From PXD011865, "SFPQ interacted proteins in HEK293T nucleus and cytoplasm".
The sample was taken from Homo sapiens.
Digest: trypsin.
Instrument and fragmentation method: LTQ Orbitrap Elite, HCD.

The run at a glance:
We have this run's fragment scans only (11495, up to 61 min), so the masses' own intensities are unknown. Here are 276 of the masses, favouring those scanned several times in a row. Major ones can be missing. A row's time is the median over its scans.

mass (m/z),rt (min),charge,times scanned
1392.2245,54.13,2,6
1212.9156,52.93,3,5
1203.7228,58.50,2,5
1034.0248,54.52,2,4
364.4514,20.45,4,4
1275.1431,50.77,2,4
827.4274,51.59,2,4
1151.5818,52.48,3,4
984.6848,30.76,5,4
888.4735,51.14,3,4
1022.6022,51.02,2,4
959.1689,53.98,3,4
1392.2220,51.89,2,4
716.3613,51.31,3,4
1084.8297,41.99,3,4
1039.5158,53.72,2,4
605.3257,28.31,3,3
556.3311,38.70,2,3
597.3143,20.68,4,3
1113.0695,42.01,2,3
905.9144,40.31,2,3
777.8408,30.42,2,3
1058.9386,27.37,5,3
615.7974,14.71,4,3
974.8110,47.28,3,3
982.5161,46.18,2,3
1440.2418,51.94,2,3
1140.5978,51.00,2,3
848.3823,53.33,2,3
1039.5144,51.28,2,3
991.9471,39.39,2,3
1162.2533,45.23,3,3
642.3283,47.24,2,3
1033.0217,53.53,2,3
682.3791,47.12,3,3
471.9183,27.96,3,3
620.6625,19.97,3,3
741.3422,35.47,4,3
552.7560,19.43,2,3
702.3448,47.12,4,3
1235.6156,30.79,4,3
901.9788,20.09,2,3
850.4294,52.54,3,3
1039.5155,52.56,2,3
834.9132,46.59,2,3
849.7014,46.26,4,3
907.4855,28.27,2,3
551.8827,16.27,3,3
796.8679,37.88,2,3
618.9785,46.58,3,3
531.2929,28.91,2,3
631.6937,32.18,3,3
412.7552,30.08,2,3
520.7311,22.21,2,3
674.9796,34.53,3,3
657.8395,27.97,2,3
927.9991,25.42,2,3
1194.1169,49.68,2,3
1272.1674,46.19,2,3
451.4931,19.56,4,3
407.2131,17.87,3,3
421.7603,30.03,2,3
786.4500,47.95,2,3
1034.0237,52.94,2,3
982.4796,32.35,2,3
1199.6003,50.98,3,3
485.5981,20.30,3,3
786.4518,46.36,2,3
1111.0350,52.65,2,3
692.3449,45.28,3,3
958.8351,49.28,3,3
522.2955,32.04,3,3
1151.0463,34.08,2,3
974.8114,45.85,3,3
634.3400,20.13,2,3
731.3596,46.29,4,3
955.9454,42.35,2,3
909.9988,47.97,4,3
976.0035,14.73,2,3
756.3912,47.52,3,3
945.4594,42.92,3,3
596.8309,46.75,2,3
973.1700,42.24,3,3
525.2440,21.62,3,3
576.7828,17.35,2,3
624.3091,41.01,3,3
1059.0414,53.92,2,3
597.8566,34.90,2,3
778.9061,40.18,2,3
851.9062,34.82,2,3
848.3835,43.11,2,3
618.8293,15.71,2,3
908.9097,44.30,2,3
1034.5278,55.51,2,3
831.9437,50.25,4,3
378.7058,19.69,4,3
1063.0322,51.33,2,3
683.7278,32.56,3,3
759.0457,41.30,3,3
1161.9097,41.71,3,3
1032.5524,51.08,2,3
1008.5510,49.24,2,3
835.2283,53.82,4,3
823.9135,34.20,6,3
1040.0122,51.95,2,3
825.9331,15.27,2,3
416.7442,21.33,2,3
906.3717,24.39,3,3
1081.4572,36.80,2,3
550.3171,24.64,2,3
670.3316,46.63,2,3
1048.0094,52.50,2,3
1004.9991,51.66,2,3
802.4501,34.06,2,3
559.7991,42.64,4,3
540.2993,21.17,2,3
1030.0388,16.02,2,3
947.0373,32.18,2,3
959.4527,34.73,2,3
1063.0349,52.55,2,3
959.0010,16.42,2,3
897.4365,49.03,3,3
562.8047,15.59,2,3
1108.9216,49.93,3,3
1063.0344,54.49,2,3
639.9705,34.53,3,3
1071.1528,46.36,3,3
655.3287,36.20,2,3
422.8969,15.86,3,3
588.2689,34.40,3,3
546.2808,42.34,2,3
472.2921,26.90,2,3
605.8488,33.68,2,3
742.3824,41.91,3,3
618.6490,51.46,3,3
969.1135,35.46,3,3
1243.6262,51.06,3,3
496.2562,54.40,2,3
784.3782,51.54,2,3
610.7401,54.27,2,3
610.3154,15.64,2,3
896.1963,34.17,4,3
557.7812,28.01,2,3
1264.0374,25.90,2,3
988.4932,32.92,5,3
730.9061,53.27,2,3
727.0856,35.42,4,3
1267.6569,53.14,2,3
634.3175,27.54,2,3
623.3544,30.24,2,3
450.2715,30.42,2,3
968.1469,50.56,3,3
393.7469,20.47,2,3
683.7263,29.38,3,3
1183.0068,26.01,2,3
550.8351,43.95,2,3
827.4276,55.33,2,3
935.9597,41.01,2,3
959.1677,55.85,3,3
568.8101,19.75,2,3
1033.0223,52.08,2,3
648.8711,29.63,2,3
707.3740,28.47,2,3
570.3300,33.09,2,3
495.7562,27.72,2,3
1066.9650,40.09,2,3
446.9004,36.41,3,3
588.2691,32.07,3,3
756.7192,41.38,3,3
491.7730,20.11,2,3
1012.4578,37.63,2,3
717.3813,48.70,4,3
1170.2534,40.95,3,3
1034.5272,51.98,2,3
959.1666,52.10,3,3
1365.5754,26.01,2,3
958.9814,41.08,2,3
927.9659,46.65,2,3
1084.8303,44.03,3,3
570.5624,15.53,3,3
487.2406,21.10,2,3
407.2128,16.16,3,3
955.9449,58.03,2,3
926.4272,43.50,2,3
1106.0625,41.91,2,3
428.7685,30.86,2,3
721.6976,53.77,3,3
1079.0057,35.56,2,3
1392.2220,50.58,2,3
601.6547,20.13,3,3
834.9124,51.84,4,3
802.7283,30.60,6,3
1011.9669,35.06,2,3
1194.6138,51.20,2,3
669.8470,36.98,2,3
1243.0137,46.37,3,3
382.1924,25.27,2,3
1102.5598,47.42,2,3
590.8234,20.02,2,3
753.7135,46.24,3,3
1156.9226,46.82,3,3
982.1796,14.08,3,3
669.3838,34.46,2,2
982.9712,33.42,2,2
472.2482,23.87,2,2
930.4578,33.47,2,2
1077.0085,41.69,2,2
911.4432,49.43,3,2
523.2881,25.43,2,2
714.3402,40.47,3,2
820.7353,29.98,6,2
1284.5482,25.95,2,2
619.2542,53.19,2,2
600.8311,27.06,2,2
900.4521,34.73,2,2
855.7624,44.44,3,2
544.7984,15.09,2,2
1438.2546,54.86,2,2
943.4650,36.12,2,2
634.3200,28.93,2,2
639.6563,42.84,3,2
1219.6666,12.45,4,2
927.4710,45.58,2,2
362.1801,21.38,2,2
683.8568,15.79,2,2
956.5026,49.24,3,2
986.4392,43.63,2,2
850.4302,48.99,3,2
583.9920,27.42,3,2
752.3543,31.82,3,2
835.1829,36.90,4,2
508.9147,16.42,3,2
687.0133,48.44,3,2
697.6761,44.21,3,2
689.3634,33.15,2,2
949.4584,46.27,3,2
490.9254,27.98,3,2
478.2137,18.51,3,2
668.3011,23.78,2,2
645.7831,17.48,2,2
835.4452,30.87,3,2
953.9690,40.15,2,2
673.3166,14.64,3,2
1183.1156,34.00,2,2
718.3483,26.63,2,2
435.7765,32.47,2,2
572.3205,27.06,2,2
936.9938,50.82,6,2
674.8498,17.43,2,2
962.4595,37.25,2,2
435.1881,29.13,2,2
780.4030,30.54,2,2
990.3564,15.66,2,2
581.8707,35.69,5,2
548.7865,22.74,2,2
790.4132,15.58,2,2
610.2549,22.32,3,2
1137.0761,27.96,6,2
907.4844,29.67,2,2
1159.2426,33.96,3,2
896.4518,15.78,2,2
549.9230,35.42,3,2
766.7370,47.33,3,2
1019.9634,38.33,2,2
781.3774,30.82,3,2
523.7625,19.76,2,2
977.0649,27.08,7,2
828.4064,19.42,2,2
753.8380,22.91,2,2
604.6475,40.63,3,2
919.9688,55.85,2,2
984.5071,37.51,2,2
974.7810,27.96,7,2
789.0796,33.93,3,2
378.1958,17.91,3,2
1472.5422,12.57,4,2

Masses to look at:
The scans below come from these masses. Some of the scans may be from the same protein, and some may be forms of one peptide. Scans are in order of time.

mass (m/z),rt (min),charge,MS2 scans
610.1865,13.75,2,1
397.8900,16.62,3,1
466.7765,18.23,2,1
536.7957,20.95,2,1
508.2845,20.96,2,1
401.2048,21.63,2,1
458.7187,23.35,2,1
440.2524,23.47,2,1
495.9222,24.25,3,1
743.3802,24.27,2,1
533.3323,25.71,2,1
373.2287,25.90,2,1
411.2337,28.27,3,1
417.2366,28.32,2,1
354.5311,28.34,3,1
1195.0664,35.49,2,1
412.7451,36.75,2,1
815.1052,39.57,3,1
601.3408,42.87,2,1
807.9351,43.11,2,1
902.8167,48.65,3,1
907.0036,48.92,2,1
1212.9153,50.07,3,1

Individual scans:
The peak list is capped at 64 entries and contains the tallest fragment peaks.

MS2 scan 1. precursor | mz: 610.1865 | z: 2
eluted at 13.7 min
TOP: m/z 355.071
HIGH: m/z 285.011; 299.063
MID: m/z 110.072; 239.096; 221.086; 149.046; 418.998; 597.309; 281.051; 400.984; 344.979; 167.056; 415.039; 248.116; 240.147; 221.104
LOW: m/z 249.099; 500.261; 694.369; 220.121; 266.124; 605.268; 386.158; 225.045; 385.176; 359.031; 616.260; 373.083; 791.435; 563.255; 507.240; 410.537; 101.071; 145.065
What it could be: no reliable match

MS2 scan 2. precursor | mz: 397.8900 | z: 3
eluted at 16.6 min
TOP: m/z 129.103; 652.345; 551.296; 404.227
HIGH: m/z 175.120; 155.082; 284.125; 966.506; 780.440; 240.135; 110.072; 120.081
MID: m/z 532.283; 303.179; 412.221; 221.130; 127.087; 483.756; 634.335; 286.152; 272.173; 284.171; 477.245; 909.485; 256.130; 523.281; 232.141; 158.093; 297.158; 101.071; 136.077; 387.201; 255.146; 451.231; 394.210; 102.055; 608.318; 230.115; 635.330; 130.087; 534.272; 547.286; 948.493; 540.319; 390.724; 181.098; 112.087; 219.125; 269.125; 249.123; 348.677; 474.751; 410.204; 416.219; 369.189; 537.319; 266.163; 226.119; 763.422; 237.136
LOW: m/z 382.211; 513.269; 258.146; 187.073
What it could be:
1. KPGEKTFTQR (prob. 99%)
Protein: Non-POU domain-containing octamer-binding protein (NONO, Q15233)
Marked peaks:
imm Q 101.071
imm E 102.055
imm R-NH3 112.087
imm F 120.081
int PG-CO 127.087
int PG 155.082
y1-NH3 158.093
y1 175.120
int GE 187.073
int TF-CO 221.130
int TQ 230.115
int EK-H2O 240.135
int TF 249.123
int EK 258.146
int PGE 284.125
y2-NH3 286.152
y2 303.179
y6-NH3++ 382.211
y3-NH3 387.201
y6++ 390.724
b4-H2O 394.210
y3 404.227
b4 412.221
int GEKT 416.219
y8-H2O++ 474.751
y8++ 483.756
int PGEKT 513.269
y9++ 532.283
y4-NH3 534.272
b5 540.319
y4 551.296
y5-H2O 634.335
y5 652.345
y6 780.440
y7 909.485
y8-H2O 948.493
y8 966.506

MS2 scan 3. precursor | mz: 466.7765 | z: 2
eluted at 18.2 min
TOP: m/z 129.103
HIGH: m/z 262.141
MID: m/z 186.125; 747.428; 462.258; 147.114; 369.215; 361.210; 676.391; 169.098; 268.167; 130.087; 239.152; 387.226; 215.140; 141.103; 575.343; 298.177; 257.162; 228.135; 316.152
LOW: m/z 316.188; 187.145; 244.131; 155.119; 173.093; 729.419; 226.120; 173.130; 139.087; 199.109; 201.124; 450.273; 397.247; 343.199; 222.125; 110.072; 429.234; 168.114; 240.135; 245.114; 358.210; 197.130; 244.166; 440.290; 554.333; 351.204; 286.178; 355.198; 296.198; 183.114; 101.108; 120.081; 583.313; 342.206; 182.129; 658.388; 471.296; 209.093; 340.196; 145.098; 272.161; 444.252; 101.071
What it could be:
1. GKATLTVDK (prob. 99%)
Marked peaks:
imm K 101.108
y1-H2O 129.103
y1-NH3 130.087
int AT-CO 145.098
y1 147.114
b2-H2O 168.114
b2-NH3 169.098
int AT 173.093
int TV-CO 173.130
int TV-H2O 183.114
b2 186.125
int TL-CO 187.145
int TL-H2O 197.130
int TV 201.124
int TL 215.140
b3-H2O 239.152
b3-NH3 240.135
y2-H2O 244.131
y2-NH3 245.114
b3 257.162
y2 262.141
int ATL-H2O 268.167
int ATL 286.178
int TLT-H2O 298.177
int TVD 316.152
int TLT 316.188
b4-H2O 340.196
y3-H2O 343.199
b4 358.210
y3 361.210
int ATLT 387.226
int LTVD 429.234
y4-H2O 444.252
y4 462.258
b5 471.296
b6-H2O 554.333
y5 575.343
y6 676.391
y7-H2O 729.419
y7 747.428

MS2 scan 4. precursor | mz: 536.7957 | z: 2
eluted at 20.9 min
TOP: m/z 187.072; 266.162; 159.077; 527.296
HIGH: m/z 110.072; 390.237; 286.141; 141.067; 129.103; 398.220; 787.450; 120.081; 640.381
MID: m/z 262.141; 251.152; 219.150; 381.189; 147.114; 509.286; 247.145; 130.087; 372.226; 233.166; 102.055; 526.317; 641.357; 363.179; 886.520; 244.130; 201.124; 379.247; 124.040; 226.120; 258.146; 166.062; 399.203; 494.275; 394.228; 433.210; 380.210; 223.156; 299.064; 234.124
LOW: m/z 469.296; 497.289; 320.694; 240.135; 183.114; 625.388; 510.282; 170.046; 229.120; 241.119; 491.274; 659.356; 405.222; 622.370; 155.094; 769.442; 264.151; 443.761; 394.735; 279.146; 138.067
What it could be:
1. GEVFIHKDK (prob. 99%)
Protein: Non-POU domain-containing octamer-binding protein (NONO, Q15233)
Marked peaks:
imm E 102.055
imm H 110.072
imm F 120.081
y1-H2O 129.103
y1-NH3 130.087
y1 147.114
a2 159.077
b2 187.072
int EV-CO 201.124
int VF-CO 219.150
int IH-CO 223.156
int EV 229.120
y2-H2O 244.130
int VF 247.145
int IH 251.152
a3 258.146
y2 262.141
y4++ 264.151
int HK 266.162
b3 286.141
y5++ 320.694
y3-H2O 372.226
int IHK 379.247
int HKD 381.189
y3 390.237
y6++ 394.228
int FIH 398.220
b4 433.210
y7++ 443.761
int IHKD 494.275
int VFIH 497.289
y4-H2O 509.286
int FIHK 526.317
y4 527.296
y5-H2O 622.370
y5 640.381
y6-H2O 769.442
y6 787.450
y7 886.520

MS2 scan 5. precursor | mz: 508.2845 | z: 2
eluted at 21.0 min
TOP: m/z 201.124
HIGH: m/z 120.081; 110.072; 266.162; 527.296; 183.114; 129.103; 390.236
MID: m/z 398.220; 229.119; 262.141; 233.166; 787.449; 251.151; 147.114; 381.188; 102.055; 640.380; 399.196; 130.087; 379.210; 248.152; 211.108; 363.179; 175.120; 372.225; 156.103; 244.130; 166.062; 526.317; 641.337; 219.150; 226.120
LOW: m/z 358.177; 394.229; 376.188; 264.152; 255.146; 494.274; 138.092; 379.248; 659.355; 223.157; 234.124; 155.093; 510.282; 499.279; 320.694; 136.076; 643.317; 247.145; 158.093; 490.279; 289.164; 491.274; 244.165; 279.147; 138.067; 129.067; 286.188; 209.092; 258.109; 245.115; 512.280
Against scan 4, the neutral mass is about 57.02 Da lighter. Shared peaks include scan 4's y2, y3, y4, y4++, y5, y5++, y6 and y6++. Moved by the same mass: that scan's b3 to 229.119 (b2 here), b4 to 376.188 (b3 here).
What it could be:
1. EVFIHKDK (prob. 99%)
Protein: Non-POU domain-containing octamer-binding protein (NONO, Q15233)
Marked peaks:
a1 102.055
imm H 110.072
imm F 120.081
y1-H2O 129.103
y1-NH3 130.087
y1 147.114
a2 201.124
b2-H2O 211.108
int VF-CO 219.150
int IH-CO 223.157
b2 229.119
y2-H2O 244.130
y2-NH3 245.115
int VF 247.145
int IH 251.151
y4-H2O++ 255.146
y2 262.141
y4++ 264.152
int HK 266.162
y5++ 320.694
b3-H2O 358.177
y3-H2O 372.225
b3 376.188
int IHK 379.248
int HKD 381.188
y3 390.236
y6++ 394.229
int FIH 398.220
int IHKD 494.274
precursor-H2O++ 499.279
int FIHK 526.317
y4 527.296
y5 640.380
y6 787.449

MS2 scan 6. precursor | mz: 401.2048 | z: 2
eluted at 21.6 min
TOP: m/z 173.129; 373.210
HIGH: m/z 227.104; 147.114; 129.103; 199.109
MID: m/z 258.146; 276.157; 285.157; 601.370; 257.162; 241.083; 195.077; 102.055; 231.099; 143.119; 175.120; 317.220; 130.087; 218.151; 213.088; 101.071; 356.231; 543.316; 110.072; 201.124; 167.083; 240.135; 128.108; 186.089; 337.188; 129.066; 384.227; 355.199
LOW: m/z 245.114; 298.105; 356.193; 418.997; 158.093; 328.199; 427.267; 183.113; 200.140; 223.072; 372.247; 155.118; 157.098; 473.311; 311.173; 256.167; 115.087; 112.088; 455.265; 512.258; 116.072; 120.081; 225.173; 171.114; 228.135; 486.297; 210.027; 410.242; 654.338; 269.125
What it could be:
1. EEGLPEK (prob. 99%)
Protein: Non-POU domain-containing octamer-binding protein (NONO, Q15233)
Marked peaks:
a1 102.055
y1-H2O 129.103
y1-NH3 130.087
y1 147.114
a2 231.099
b2-H2O 241.083
y2-H2O 258.146
y2 276.157
b3-H2O 298.105
y3-H2O 355.199
y3 373.210
y4 486.297
y5 543.316

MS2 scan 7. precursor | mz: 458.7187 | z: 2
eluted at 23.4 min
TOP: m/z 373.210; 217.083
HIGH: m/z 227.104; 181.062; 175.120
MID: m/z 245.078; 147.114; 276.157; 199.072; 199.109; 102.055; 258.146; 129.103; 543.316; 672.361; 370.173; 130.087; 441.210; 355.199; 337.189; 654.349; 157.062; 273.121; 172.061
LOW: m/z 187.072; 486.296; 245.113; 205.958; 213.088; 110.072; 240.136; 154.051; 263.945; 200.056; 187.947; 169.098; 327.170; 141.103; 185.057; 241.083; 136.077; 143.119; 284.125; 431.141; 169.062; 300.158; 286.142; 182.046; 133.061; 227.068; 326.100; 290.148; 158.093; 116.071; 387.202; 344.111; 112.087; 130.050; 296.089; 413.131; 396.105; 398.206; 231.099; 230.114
Relative to scan 6, this peptide measures about 115.03 Da heavier. Shared peaks include scan 6's y1, y2, y3, y4 and y5.
What it could be:
1. DEEGLPEK (prob. 99%)
Protein: Non-POU domain-containing octamer-binding protein (NONO, Q15233)
Marked peaks:
imm E 102.055
y1-H2O 129.103
y1-NH3 130.087
y1 147.114
int EG-H2O 169.062
int EG 187.072
int PE-CO 199.109
a2 217.083
b2-H2O 227.068
int PE 227.104
b2 245.078
y2-H2O 258.146
y2 276.157
int EGL 300.158
y3-H2O 355.199
y3 373.210
b4-H2O 413.131
b4 431.141
y4 486.296
y5 543.316
y6-H2O 654.349
y6 672.361

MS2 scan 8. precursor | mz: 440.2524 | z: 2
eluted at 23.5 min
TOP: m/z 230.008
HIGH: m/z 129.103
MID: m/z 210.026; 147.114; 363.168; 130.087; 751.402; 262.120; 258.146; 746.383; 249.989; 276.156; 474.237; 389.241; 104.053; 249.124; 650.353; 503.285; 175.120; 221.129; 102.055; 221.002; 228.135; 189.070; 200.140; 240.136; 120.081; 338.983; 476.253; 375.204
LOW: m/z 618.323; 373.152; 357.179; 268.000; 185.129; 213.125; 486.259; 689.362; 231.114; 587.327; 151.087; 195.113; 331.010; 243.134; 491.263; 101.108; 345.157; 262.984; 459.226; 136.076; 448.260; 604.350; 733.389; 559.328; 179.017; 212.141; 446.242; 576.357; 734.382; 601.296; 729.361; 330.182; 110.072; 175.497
What it could be:
1. KTFNLEK (prob. 99%)
Protein: Non-POU domain-containing octamer-binding protein (NONO, Q15233)
Marked peaks:
a1 101.108
imm E 102.055
imm F 120.081
y1-H2O 129.103
y1-NH3 130.087
y1 147.114
b2-H2O 212.141
b2-NH3 213.125
y2-H2O 258.146
y2 276.156
int TFN-H2O 345.157
int NLE 357.179
int TFN 363.168
int FNL 375.204
y3 389.241
b4-NH3 474.237
int TFNL 476.253
y4-NH3 486.259
b4 491.263
y4 503.285
b5-NH3 587.327
b5 604.350
y5 650.353
b6 733.389
y6-NH3 734.382
y6 751.402

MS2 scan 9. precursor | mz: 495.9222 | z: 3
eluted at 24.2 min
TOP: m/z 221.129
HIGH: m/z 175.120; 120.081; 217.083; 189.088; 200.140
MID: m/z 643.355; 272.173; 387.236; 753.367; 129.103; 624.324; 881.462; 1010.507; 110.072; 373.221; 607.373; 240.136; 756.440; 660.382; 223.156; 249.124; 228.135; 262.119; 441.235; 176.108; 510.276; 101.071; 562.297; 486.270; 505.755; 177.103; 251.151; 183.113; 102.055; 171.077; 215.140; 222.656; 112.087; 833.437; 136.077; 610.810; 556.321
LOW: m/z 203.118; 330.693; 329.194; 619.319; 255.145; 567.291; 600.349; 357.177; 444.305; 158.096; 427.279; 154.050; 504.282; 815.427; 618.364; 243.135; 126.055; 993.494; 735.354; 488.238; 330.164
What it could be:
1. TFNLEKQ[Deamidated]NHTPR (prob. 95%)
Protein: Non-POU domain-containing octamer-binding protein (NONO, Q15233)
Marked peaks:
imm E 102.055
imm H 110.072
imm R-NH3 112.087
imm F 120.081
y1 175.120
int NL-CO 200.140
int LE-CO 215.140
a2 221.129
int NL 228.135
int LE 243.135
b2 249.124
y2-NH3 255.145
int FN 262.119
y2 272.173
int NLE 357.177
y3 373.221
y7++ 441.235
y8++ 505.755
y4 510.276
y9++ 562.297
y10-NH3++ 610.810
y10++ 619.319
y5 624.324
y6-H2O 735.354
y6 753.367
y7 881.462
y8 1010.507

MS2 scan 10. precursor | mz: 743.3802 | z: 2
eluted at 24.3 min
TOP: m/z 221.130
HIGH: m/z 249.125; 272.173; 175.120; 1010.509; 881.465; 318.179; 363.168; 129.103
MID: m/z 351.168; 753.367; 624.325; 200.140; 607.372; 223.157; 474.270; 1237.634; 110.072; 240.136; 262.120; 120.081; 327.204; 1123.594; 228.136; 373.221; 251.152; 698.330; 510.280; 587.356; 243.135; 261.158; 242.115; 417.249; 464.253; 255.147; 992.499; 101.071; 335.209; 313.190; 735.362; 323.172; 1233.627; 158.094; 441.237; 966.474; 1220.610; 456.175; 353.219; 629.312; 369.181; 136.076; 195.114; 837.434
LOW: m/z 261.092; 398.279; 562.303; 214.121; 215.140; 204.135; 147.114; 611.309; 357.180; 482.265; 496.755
Same neutral mass as scan 9, at another charge and at about the same time. Recurring here: that scan's y3, y4, y5, y6, y7, y7++, y8 and y9++.
What it could be:
1. TFNLEKQ[Deamidated]NHTPR (prob. 95%)
Protein: Non-POU domain-containing octamer-binding protein (NONO, Q15233)
Marked peaks:
imm H 110.072
imm F 120.081
y1-NH3 158.094
y1 175.120
int NL-CO 200.140
int LE-CO 215.140
a2 221.130
int NL 228.136
int LE 243.135
b2 249.125
y2-NH3 255.147
int FN 262.120
y2 272.173
int NLE 357.180
b3 363.168
y3 373.221
y7++ 441.237
y8-H2O++ 496.755
y4 510.280
y9++ 562.303
y5 624.325
y6-H2O 735.362
y6 753.367
y7 881.465
y8-H2O 992.499
y8 1010.509
y9 1123.594
y10-NH3 1220.610
y10 1237.634

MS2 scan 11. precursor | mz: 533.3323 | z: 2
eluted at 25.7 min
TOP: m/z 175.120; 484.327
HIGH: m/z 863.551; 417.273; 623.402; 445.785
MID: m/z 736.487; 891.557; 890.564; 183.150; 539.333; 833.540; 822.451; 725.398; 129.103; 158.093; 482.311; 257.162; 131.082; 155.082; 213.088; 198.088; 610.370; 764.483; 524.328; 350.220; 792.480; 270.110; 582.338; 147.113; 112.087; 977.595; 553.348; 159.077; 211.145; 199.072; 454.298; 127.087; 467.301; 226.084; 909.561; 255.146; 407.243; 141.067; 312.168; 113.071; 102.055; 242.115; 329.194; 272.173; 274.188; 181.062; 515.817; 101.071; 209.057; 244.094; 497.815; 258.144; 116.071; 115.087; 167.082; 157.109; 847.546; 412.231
What it could be:
1. ASGPIRPIVR (prob. 99%)
Protein: Large ribosomal subunit protein eL13 (RPL13, P26373)
Marked peaks:
imm R-NH3 112.087
int GP-CO 127.087
a2 131.082
b2-H2O 141.067
int GP 155.082
y1-H2O 157.109
y1-NH3 158.093
b2 159.077
y1 175.120
int PI-CO 183.150
b3-H2O 198.088
int PI 211.145
int SGP 242.115
y2-NH3 257.162
y2 274.188
y7-NH3++ 417.273
y8-NH3++ 445.785
y8++ 454.298
y4-NH3 467.301
y4 484.327
y9++ 497.815
precursor-H2O++ 524.328
b6 582.338
y5-NH3 623.402
y6-NH3 736.487
a8 764.483
b8 792.480
y7-NH3 833.540
y8-NH3 890.564
y9-NH3 977.595

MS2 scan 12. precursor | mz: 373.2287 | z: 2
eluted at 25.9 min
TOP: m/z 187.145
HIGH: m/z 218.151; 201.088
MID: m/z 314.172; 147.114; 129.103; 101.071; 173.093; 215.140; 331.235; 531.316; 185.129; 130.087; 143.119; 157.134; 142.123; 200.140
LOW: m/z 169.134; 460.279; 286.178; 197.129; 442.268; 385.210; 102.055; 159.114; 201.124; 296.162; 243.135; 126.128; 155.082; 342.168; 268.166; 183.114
What it could be:
1. TLAEIAK (prob. 99%)
Protein: Non-POU domain-containing octamer-binding protein (NONO, Q15233) (or a close relative)
Marked peaks:
imm E 102.055
y1-H2O 129.103
y1-NH3 130.087
y1 147.114
int LA-CO 157.134
int AE-CO 173.093
int LA 185.129
a2 187.145
b2-H2O 197.129
y2-H2O 200.140
int AE 201.088
y2-NH3 201.124
b2 215.140
y2 218.151
int EI 243.135
b3-H2O 268.166
b3 286.178
int LAE-H2O 296.162
int LAE 314.172
y3 331.235
int AEIA 385.210
y4-H2O 442.268
y4 460.279
y5 531.316

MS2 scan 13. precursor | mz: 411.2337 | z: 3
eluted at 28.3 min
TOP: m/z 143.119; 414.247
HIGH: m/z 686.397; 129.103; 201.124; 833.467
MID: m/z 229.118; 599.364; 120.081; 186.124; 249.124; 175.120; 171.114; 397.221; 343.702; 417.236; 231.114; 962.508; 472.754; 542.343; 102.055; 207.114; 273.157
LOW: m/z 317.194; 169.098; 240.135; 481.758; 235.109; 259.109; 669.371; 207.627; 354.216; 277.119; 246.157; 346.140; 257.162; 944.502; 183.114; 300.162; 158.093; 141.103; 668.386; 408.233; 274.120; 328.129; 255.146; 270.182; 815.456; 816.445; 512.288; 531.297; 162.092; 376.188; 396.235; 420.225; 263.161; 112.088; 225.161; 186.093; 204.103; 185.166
What it could be:
1. GIVEFSGKPAAR (prob. 99%)
Protein: Non-POU domain-containing octamer-binding protein (NONO, Q15233)
Marked peaks:
imm E 102.055
imm R-NH3 112.088
imm F 120.081
int PA-CO 141.103
a2 143.119
y1-NH3 158.093
int PA 169.098
b2 171.114
y1 175.120
int GK 186.124
int VE-CO 201.124
int FS-CO 207.114
y4++ 207.627
int VE 229.118
int FS 235.109
int PAA 240.135
y2 246.157
int EF-CO 249.124
int SGK-H2O 255.146
int EF-H2O 259.109
y5-NH3++ 263.161
b3 270.182
int SGK 273.157
int EF 277.119
y3 317.194
y7++ 343.702
int GKPA 354.216
int VEF 376.188
y4-H2O 396.235
y4-NH3 397.221
y8-H2O++ 408.233
y4 414.247
y8++ 417.236
int FSGK 420.225
y9-H2O++ 472.754
y9++ 481.758
y10++ 531.297
y5 542.343
y6 599.364
y7-H2O 668.386
y7-NH3 669.371
y7 686.397
y8-H2O 815.456
y8-NH3 816.445
y8 833.467
y9-H2O 944.502
y9 962.508

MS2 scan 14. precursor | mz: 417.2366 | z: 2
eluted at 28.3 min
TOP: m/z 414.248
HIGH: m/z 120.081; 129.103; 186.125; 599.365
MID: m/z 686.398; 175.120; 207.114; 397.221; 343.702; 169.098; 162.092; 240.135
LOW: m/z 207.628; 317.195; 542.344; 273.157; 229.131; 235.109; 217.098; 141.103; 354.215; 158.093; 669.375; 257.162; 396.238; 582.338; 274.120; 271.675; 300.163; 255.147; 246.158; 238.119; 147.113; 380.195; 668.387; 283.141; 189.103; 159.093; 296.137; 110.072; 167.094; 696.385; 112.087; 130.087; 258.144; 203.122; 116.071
Relative to scan 13, the neutral mass is about 398.22 Da lighter. The peaks in common include that scan's y2, y3, y4, y4++, y5, y6, y7 and y7++.
What it could be:
1. FSGKPAAR (prob. 99%)
Protein: Non-POU domain-containing octamer-binding protein (NONO, Q15233)
Marked peaks:
imm R-NH3 112.087
imm F 120.081
int PA-CO 141.103
y1-NH3 158.093
int PA 169.098
y1 175.120
int GK 186.125
a2 207.114
y4++ 207.628
b2-H2O 217.098
y2-NH3 229.131
b2 235.109
int PAA 240.135
y2 246.158
int SGK-H2O 255.147
y5++ 271.675
int SGK 273.157
b3-H2O 274.120
y3 317.195
y7++ 343.702
int GKPA 354.215
y4-H2O 396.238
y4-NH3 397.221
y4 414.248
y5 542.344
y6-NH3 582.338
y6 599.365
y7-H2O 668.387
y7-NH3 669.375
y7 686.398

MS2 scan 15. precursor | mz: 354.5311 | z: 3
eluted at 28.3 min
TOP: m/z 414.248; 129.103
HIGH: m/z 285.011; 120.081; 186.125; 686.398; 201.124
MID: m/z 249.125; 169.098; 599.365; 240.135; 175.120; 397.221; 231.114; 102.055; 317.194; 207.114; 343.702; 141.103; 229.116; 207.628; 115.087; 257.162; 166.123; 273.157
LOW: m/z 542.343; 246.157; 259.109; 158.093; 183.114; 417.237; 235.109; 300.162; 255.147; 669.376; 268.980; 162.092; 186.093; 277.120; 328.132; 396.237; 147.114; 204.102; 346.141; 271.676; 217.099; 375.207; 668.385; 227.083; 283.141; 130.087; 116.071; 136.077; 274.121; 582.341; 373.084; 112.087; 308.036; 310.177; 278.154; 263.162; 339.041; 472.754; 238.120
Compared with scan 13, the neutral mass is about 170.11 Da lighter. Recurring here: scan 13's y3, y4, y4++, y5, y6, y7, y7++ and y8++.
What it could be:
1. VEFSGKPAAR (prob. 99%)
Protein: Non-POU domain-containing octamer-binding protein (NONO, Q15233)
Marked peaks:
imm E 102.055
imm R-NH3 112.087
imm F 120.081
int PA-CO 141.103
y1-NH3 158.093
int PA 169.098
y1 175.120
int GK 186.125
a2 201.124
int FS-CO 207.114
y4++ 207.628
int FS-H2O 217.099
b2 229.116
int FS 235.109
int PAA 240.135
y2 246.157
int EF-CO 249.125
int SGK-H2O 255.147
int EF-H2O 259.109
y5-NH3++ 263.162
y5++ 271.676
int SGK 273.157
int EF 277.120
y3 317.194
y7++ 343.702
y4-H2O 396.237
y4-NH3 397.221
y4 414.248
y8++ 417.237
y9-H2O++ 472.754
y5 542.343
y6-NH3 582.341
y6 599.365
y7-H2O 668.385
y7-NH3 669.376
y7 686.398

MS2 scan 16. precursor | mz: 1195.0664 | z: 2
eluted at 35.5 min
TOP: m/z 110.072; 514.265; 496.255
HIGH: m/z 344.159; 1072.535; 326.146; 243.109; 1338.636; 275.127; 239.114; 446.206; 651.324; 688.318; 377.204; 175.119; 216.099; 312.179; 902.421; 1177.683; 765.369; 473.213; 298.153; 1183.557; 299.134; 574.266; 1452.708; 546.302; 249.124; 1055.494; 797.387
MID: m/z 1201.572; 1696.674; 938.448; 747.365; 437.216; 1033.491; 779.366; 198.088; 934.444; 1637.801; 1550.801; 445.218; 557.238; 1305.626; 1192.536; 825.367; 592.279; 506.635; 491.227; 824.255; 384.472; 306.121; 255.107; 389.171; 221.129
What it could be:
1. AGNTFTC[Carbamidomethyl]SVLHEGLHNHHTEK (prob. 99%)
Marked peaks:
imm H 110.072
int NT-H2O 198.088
int NT 216.099
int TF-CO 221.129
int HT 239.114
b3 243.109
int TF 249.124
int HH 275.127
b4-H2O 326.146
b4 344.159
y3 377.204
int HNH 389.171
int LHEG 437.216
b5-H2O 473.213
b5 491.227
y4-H2O 496.255
y4 514.265
b6-H2O 574.266
b6 592.279
y5 651.324
y6-H2O 747.365
y6 765.369
y7 902.421
b17++ 938.448
b10-H2O 1033.491
y9-NH3 1055.494
y9 1072.535
y10-H2O 1183.557
y10 1201.572
y11 1338.636
y13 1550.801
y14 1637.801

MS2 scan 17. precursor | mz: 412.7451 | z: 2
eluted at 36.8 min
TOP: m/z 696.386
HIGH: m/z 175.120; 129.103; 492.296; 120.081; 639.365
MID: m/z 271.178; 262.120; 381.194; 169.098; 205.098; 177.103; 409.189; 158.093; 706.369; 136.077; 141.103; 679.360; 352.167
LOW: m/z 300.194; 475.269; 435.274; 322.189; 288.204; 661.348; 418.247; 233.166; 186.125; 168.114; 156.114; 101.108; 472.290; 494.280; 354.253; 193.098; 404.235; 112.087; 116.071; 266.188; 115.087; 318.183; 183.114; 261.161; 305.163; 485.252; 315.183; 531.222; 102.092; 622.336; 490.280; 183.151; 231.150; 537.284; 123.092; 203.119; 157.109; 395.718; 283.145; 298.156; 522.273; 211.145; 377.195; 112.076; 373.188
What it could be:
1. KGFGFIR (prob. 99%)
Protein: Non-POU domain-containing octamer-binding protein (NONO, Q15233)
Marked peaks:
a1 101.108
imm R-NH3 112.087
imm F 120.081
y1-H2O 157.109
y1-NH3 158.093
b2-H2O 168.114
b2-NH3 169.098
y1 175.120
int GF-CO 177.103
b2 186.125
int GF 205.098
int FI-CO 233.166
int FI 261.161
int GFG 262.120
y2-NH3 271.178
y2 288.204
b3-H2O 315.183
int GFI 318.183
int FGF 352.167
b4-NH3 373.188
precursor-NH3++ 404.235
int GFGF 409.189
y3-NH3 418.247
y3 435.274
y4-NH3 475.269
y4 492.296
b5 537.284
y5-NH3 622.336
y5 639.365
y6-NH3 679.360
y6 696.386

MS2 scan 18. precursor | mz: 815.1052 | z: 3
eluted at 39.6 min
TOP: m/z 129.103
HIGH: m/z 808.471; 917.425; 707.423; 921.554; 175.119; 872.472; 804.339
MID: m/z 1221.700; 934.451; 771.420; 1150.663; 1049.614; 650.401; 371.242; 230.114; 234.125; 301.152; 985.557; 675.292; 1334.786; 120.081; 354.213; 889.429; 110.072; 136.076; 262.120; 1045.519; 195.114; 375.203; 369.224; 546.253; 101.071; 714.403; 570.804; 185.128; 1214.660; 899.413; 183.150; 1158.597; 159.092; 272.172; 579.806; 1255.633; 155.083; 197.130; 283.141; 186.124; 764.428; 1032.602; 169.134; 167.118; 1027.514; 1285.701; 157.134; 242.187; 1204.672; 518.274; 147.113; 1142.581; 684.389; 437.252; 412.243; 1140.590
What it could be:
1. KGDSSAEELKLATQLTGPVM[Oxidation]PVR (prob. 99%)
Protein: Large ribosomal subunit protein eL13 (RPL13, P26373)
Marked peaks:
imm Q 101.071
y1 175.119
b2 186.124
b3-H2O 283.141
b3 301.152
y3-NH3 354.213
y3 371.242
y4 518.274
b6 546.253
b11-H2O++ 570.804
b11++ 579.806
y6-CH4SO 650.401
b7 675.292
y7-CH4SO 707.423
y6 714.403
y7 771.420
b8 804.339
y8-CH4SO 808.471
y8 872.472
a9 889.429
b9-H2O 899.413
b9 917.425
y9-CH4SO 921.554
y9 985.557
b10-H2O 1027.514
b10 1045.519
y10-CH4SO 1049.614
b11-H2O 1140.590
y11-CH4SO 1150.663
b11 1158.597
y11 1214.660
y12-CH4SO 1221.700
y12 1285.701
y13-CH4SO 1334.786

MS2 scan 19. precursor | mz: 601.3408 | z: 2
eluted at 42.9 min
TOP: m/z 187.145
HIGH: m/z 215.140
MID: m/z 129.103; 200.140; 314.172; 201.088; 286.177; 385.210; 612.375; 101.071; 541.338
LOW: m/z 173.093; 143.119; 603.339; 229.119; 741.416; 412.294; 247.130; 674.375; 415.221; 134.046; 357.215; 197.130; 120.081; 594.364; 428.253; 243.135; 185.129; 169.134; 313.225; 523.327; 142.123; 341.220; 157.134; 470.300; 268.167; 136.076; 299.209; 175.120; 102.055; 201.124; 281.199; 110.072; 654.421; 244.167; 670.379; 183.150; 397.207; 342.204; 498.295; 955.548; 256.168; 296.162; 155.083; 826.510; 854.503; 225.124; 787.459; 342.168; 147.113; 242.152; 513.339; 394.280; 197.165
Against scan 12, this peptide measures about 456.22 Da heavier. Shared peaks include that scan's b2 and b3. Moved by the same mass: that scan's y1 to 603.339 (y5 here), y2 to 674.375 (y6 here), y3 to 787.459 (y7 here).
What it could be:
1. TLAEIAKVELD (prob. 99%)
Protein: Non-POU domain-containing octamer-binding protein (NONO, Q15233)
Marked peaks:
imm E 102.055
y1 134.046
int LA-CO 157.134
int AE-CO 173.093
int LA 185.129
a2 187.145
b2-H2O 197.130
int AK 200.140
int AE 201.088
b2 215.140
int EI-H2O 225.124
y2-H2O 229.119
int EI 243.135
y2 247.130
b3-H2O 268.167
b3 286.177
int LAE-H2O 296.162
int AKV 299.209
int IAK 313.225
int LAE 314.172
int VEL 342.204
int KVE 357.215
int AEIA 385.210
b4-H2O 397.207
int IAKV 412.294
b4 415.221
int AKVE 428.253
int KVEL 470.300
y5 603.339
y6 674.375
y7 787.459
b8 826.510
b9 955.548

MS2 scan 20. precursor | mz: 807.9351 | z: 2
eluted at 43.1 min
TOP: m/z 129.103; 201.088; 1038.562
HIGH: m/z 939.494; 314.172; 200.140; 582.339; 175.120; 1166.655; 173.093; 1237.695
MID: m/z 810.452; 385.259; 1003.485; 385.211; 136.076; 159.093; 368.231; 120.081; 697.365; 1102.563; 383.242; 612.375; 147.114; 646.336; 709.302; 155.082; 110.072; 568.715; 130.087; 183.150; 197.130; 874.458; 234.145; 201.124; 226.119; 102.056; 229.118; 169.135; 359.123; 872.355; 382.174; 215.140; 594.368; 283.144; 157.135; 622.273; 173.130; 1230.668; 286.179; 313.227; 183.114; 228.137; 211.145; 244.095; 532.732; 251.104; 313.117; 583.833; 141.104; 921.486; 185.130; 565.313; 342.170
What it could be:
1. AEIAKVELDNM[Oxidation]PLR (prob. 99%)
Protein: Non-POU domain-containing octamer-binding protein (NONO, Q15233)
Marked peaks:
imm E 102.056
a2 173.093
y1 175.120
b2 201.088
a3 286.179
int IAK 313.227
b3 314.172
y3-NH3 368.231
b4 385.211
y3 385.259
y5-CH4SO 582.339
b6-H2O 594.368
b6 612.375
y5 646.336
y6-CH4SO 697.365
y7-CH4SO 810.452
y7 874.458
y8-CH4SO 939.494
y8 1003.485
y9-CH4SO 1038.562
y9 1102.563
y10-CH4SO 1166.655
y10 1230.668
y11-CH4SO 1237.695

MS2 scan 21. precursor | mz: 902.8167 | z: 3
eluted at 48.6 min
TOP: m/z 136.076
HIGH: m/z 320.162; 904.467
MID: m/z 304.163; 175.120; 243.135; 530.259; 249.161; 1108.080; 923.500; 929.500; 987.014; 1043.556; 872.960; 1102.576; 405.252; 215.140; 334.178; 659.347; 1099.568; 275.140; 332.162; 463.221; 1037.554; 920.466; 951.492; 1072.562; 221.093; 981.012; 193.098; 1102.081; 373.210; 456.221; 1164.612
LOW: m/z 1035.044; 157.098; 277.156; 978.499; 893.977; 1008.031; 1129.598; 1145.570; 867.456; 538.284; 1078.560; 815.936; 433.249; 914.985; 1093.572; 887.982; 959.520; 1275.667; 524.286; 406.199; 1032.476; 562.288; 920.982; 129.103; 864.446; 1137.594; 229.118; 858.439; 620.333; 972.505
What it could be:
1. KQITMEELVRSQVM[Oxidation]DEATALQLR at M+1 (prob. 20%)
2. RTAGPHRAGALNISLPFSFIDFYR (prob. 10%)
3. other (prob. 70%)
The fragments do not clearly separate these candidates.
Protein: Plectin (PLEC, Q15149), if the peptide is right
Marked peaks (best match):
y1 175.120
y15-NH3++ 858.439
y16-NH3++ 914.985
y16++ 923.500
b9 1072.562
y10-CH4SO 1099.568
b20++ 1145.570

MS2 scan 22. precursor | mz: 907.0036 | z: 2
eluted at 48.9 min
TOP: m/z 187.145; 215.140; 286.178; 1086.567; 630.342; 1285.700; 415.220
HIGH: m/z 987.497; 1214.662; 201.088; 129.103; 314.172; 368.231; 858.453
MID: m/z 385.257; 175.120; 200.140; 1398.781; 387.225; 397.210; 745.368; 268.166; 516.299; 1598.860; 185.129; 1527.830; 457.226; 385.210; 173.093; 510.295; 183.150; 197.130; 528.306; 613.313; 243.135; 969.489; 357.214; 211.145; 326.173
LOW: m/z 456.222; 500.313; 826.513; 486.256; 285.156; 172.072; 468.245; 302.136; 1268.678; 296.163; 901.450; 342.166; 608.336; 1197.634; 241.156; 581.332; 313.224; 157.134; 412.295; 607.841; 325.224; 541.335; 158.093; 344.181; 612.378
Compared with scan 19, the neutral mass is about 611.33 Da heavier. The peaks in common include scan 19's b2, b3, b4 and b8. Moved by the same mass: that scan's y1 to 745.368 (y6 here), y2 to 858.453 (y7 here), y5 to 1214.662 (y10 here), y6 to 1285.700 (y11 here), y7 to 1398.781 (y12 here).
What it could be:
1. TLAEIAKVELDNMPLR (prob. 99%)
Protein: Non-POU domain-containing octamer-binding protein (NONO, Q15233)
Marked peaks:
int LA-CO 157.134
y1-NH3 158.093
int AE-CO 173.093
y1 175.120
int PL-CO 183.150
int LA 185.129
a2 187.145
b2-H2O 197.130
int AK 200.140
int AE 201.088
int PL 211.145
b2 215.140
int EI 243.135
b3-H2O 268.166
b3 286.178
int LAE-H2O 296.163
int IAK 313.224
int LAE 314.172
int KVE 357.214
y3-NH3 368.231
int AEIA 385.210
y3 385.257
a4 387.225
b4-H2O 397.210
int IAKV 412.295
b4 415.220
a5 500.313
b5-H2O 510.295
y4 516.299
b5 528.306
b6-H2O 581.332
y10++ 607.841
y5-NH3 613.313
y5 630.342
y6 745.368
b8 826.513
y7 858.453
y8-H2O 969.489
y8 987.497
y9 1086.567
y10-NH3 1197.634
y10 1214.662
y11-NH3 1268.678
y11 1285.700
y12 1398.781
y13 1527.830
y14 1598.860

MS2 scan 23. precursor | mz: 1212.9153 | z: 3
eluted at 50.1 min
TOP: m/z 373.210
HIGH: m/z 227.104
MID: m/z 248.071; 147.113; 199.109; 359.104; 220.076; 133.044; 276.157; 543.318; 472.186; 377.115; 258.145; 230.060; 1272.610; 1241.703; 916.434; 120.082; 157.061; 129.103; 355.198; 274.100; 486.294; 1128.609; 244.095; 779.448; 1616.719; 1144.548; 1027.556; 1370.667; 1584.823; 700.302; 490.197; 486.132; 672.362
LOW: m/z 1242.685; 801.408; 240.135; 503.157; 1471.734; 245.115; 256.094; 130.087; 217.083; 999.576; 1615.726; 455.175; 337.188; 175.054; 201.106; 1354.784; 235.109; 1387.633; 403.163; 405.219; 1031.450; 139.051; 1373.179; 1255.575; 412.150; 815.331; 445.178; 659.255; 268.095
Relative to scan 7, this peptide measures about 2720.30 Da heavier. Shared peaks include that scan's y1, y2, y3, y4, y5 and y6.
What it could be:
1. C[Carbamidomethyl]SEGSFLLTTFPRPVTVEPMDQLDDEEGLPEK (prob. 90%)
Protein: Non-POU domain-containing octamer-binding protein (NONO, Q15233)
Marked peaks:
imm F 120.082
y1-H2O 129.103
y1-NH3 130.087
a1 133.044
y1 147.113
int EP-CO 199.109
int SE 217.083
a2 220.076
int EP 227.104
b2-H2O 230.060
int SF 235.109
int DQ 244.095
b2 248.071
y2-H2O 258.145
y2 276.157
y3-H2O 355.198
b3-H2O 359.104
y3 373.210
b3 377.115
int GSFL 405.219
int PMDQ 472.186
y4 486.294
b5-H2O 503.157
y5 543.318
y6 672.362
int PMDQLD 700.302
y7 801.408
y8 916.434
y9 1031.450
y10 1144.548
y11-NH3 1255.575
y11 1272.610
y12 1387.633
y14 1615.726
y14 13C 1616.719

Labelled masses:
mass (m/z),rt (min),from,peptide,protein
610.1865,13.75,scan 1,unknown,-
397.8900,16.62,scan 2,KPGEKTFTQR,NONO
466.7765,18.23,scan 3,GKATLTVDK,-
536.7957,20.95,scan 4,GEVFIHKDK,NONO
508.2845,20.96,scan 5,EVFIHKDK,NONO
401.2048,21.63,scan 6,EEGLPEK,NONO
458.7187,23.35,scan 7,DEEGLPEK,NONO
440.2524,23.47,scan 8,KTFNLEK,NONO
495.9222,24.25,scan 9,TFNLEKQ[Deamidated]NHTPR,NONO
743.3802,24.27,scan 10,TFNLEKQ[Deamidated]NHTPR,NONO
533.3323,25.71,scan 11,ASGPIRPIVR,RPL13
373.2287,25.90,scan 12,TLAEIAK,NONO (or a close relative)
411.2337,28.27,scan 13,GIVEFSGKPAAR,NONO
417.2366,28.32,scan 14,FSGKPAAR,NONO
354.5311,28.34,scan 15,VEFSGKPAAR,NONO
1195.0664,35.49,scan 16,AGNTFTC[Carbamidomethyl]SVLHEGLHNHHTEK,-
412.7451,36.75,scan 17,KGFGFIR,NONO
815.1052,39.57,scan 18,KGDSSAEELKLATQLTGPVM[Oxidation]PVR,RPL13
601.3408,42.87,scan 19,TLAEIAKVELD,NONO
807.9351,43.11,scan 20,AEIAKVELDNM[Oxidation]PLR,NONO
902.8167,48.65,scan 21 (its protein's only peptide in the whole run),KQITMEELVRSQVM[Oxidation]DEATALQLR at M+1 (only a guess),"PLEC, if the peptide is right (rests on one peptide)"
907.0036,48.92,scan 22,TLAEIAKVELDNMPLR,NONO
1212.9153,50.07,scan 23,C[Carbamidomethyl]SEGSFLLTTFPRPVTVEPMDQLDDEEGLPEK,NONO

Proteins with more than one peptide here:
- Scans 2, 4, 5, 6, 7, 8, 9, 10, 12, 13, 14, 15, 17, 19, 20, 22 and 23: 16 peptides of Non-POU domain-containing octamer-binding protein (NONO, Q15233). These scans cover residues 5-17, 64-73, 101-115, 120-135, 191-202 and 208-239 of its 471 residues. 1 of the peptides could also come from a close relative.
- Scans 11 and 18: 2 peptides of Large ribosomal subunit protein eL13 (RPL13, P26373). These scans cover residues 51-60 and 136-158 of its 211 residues.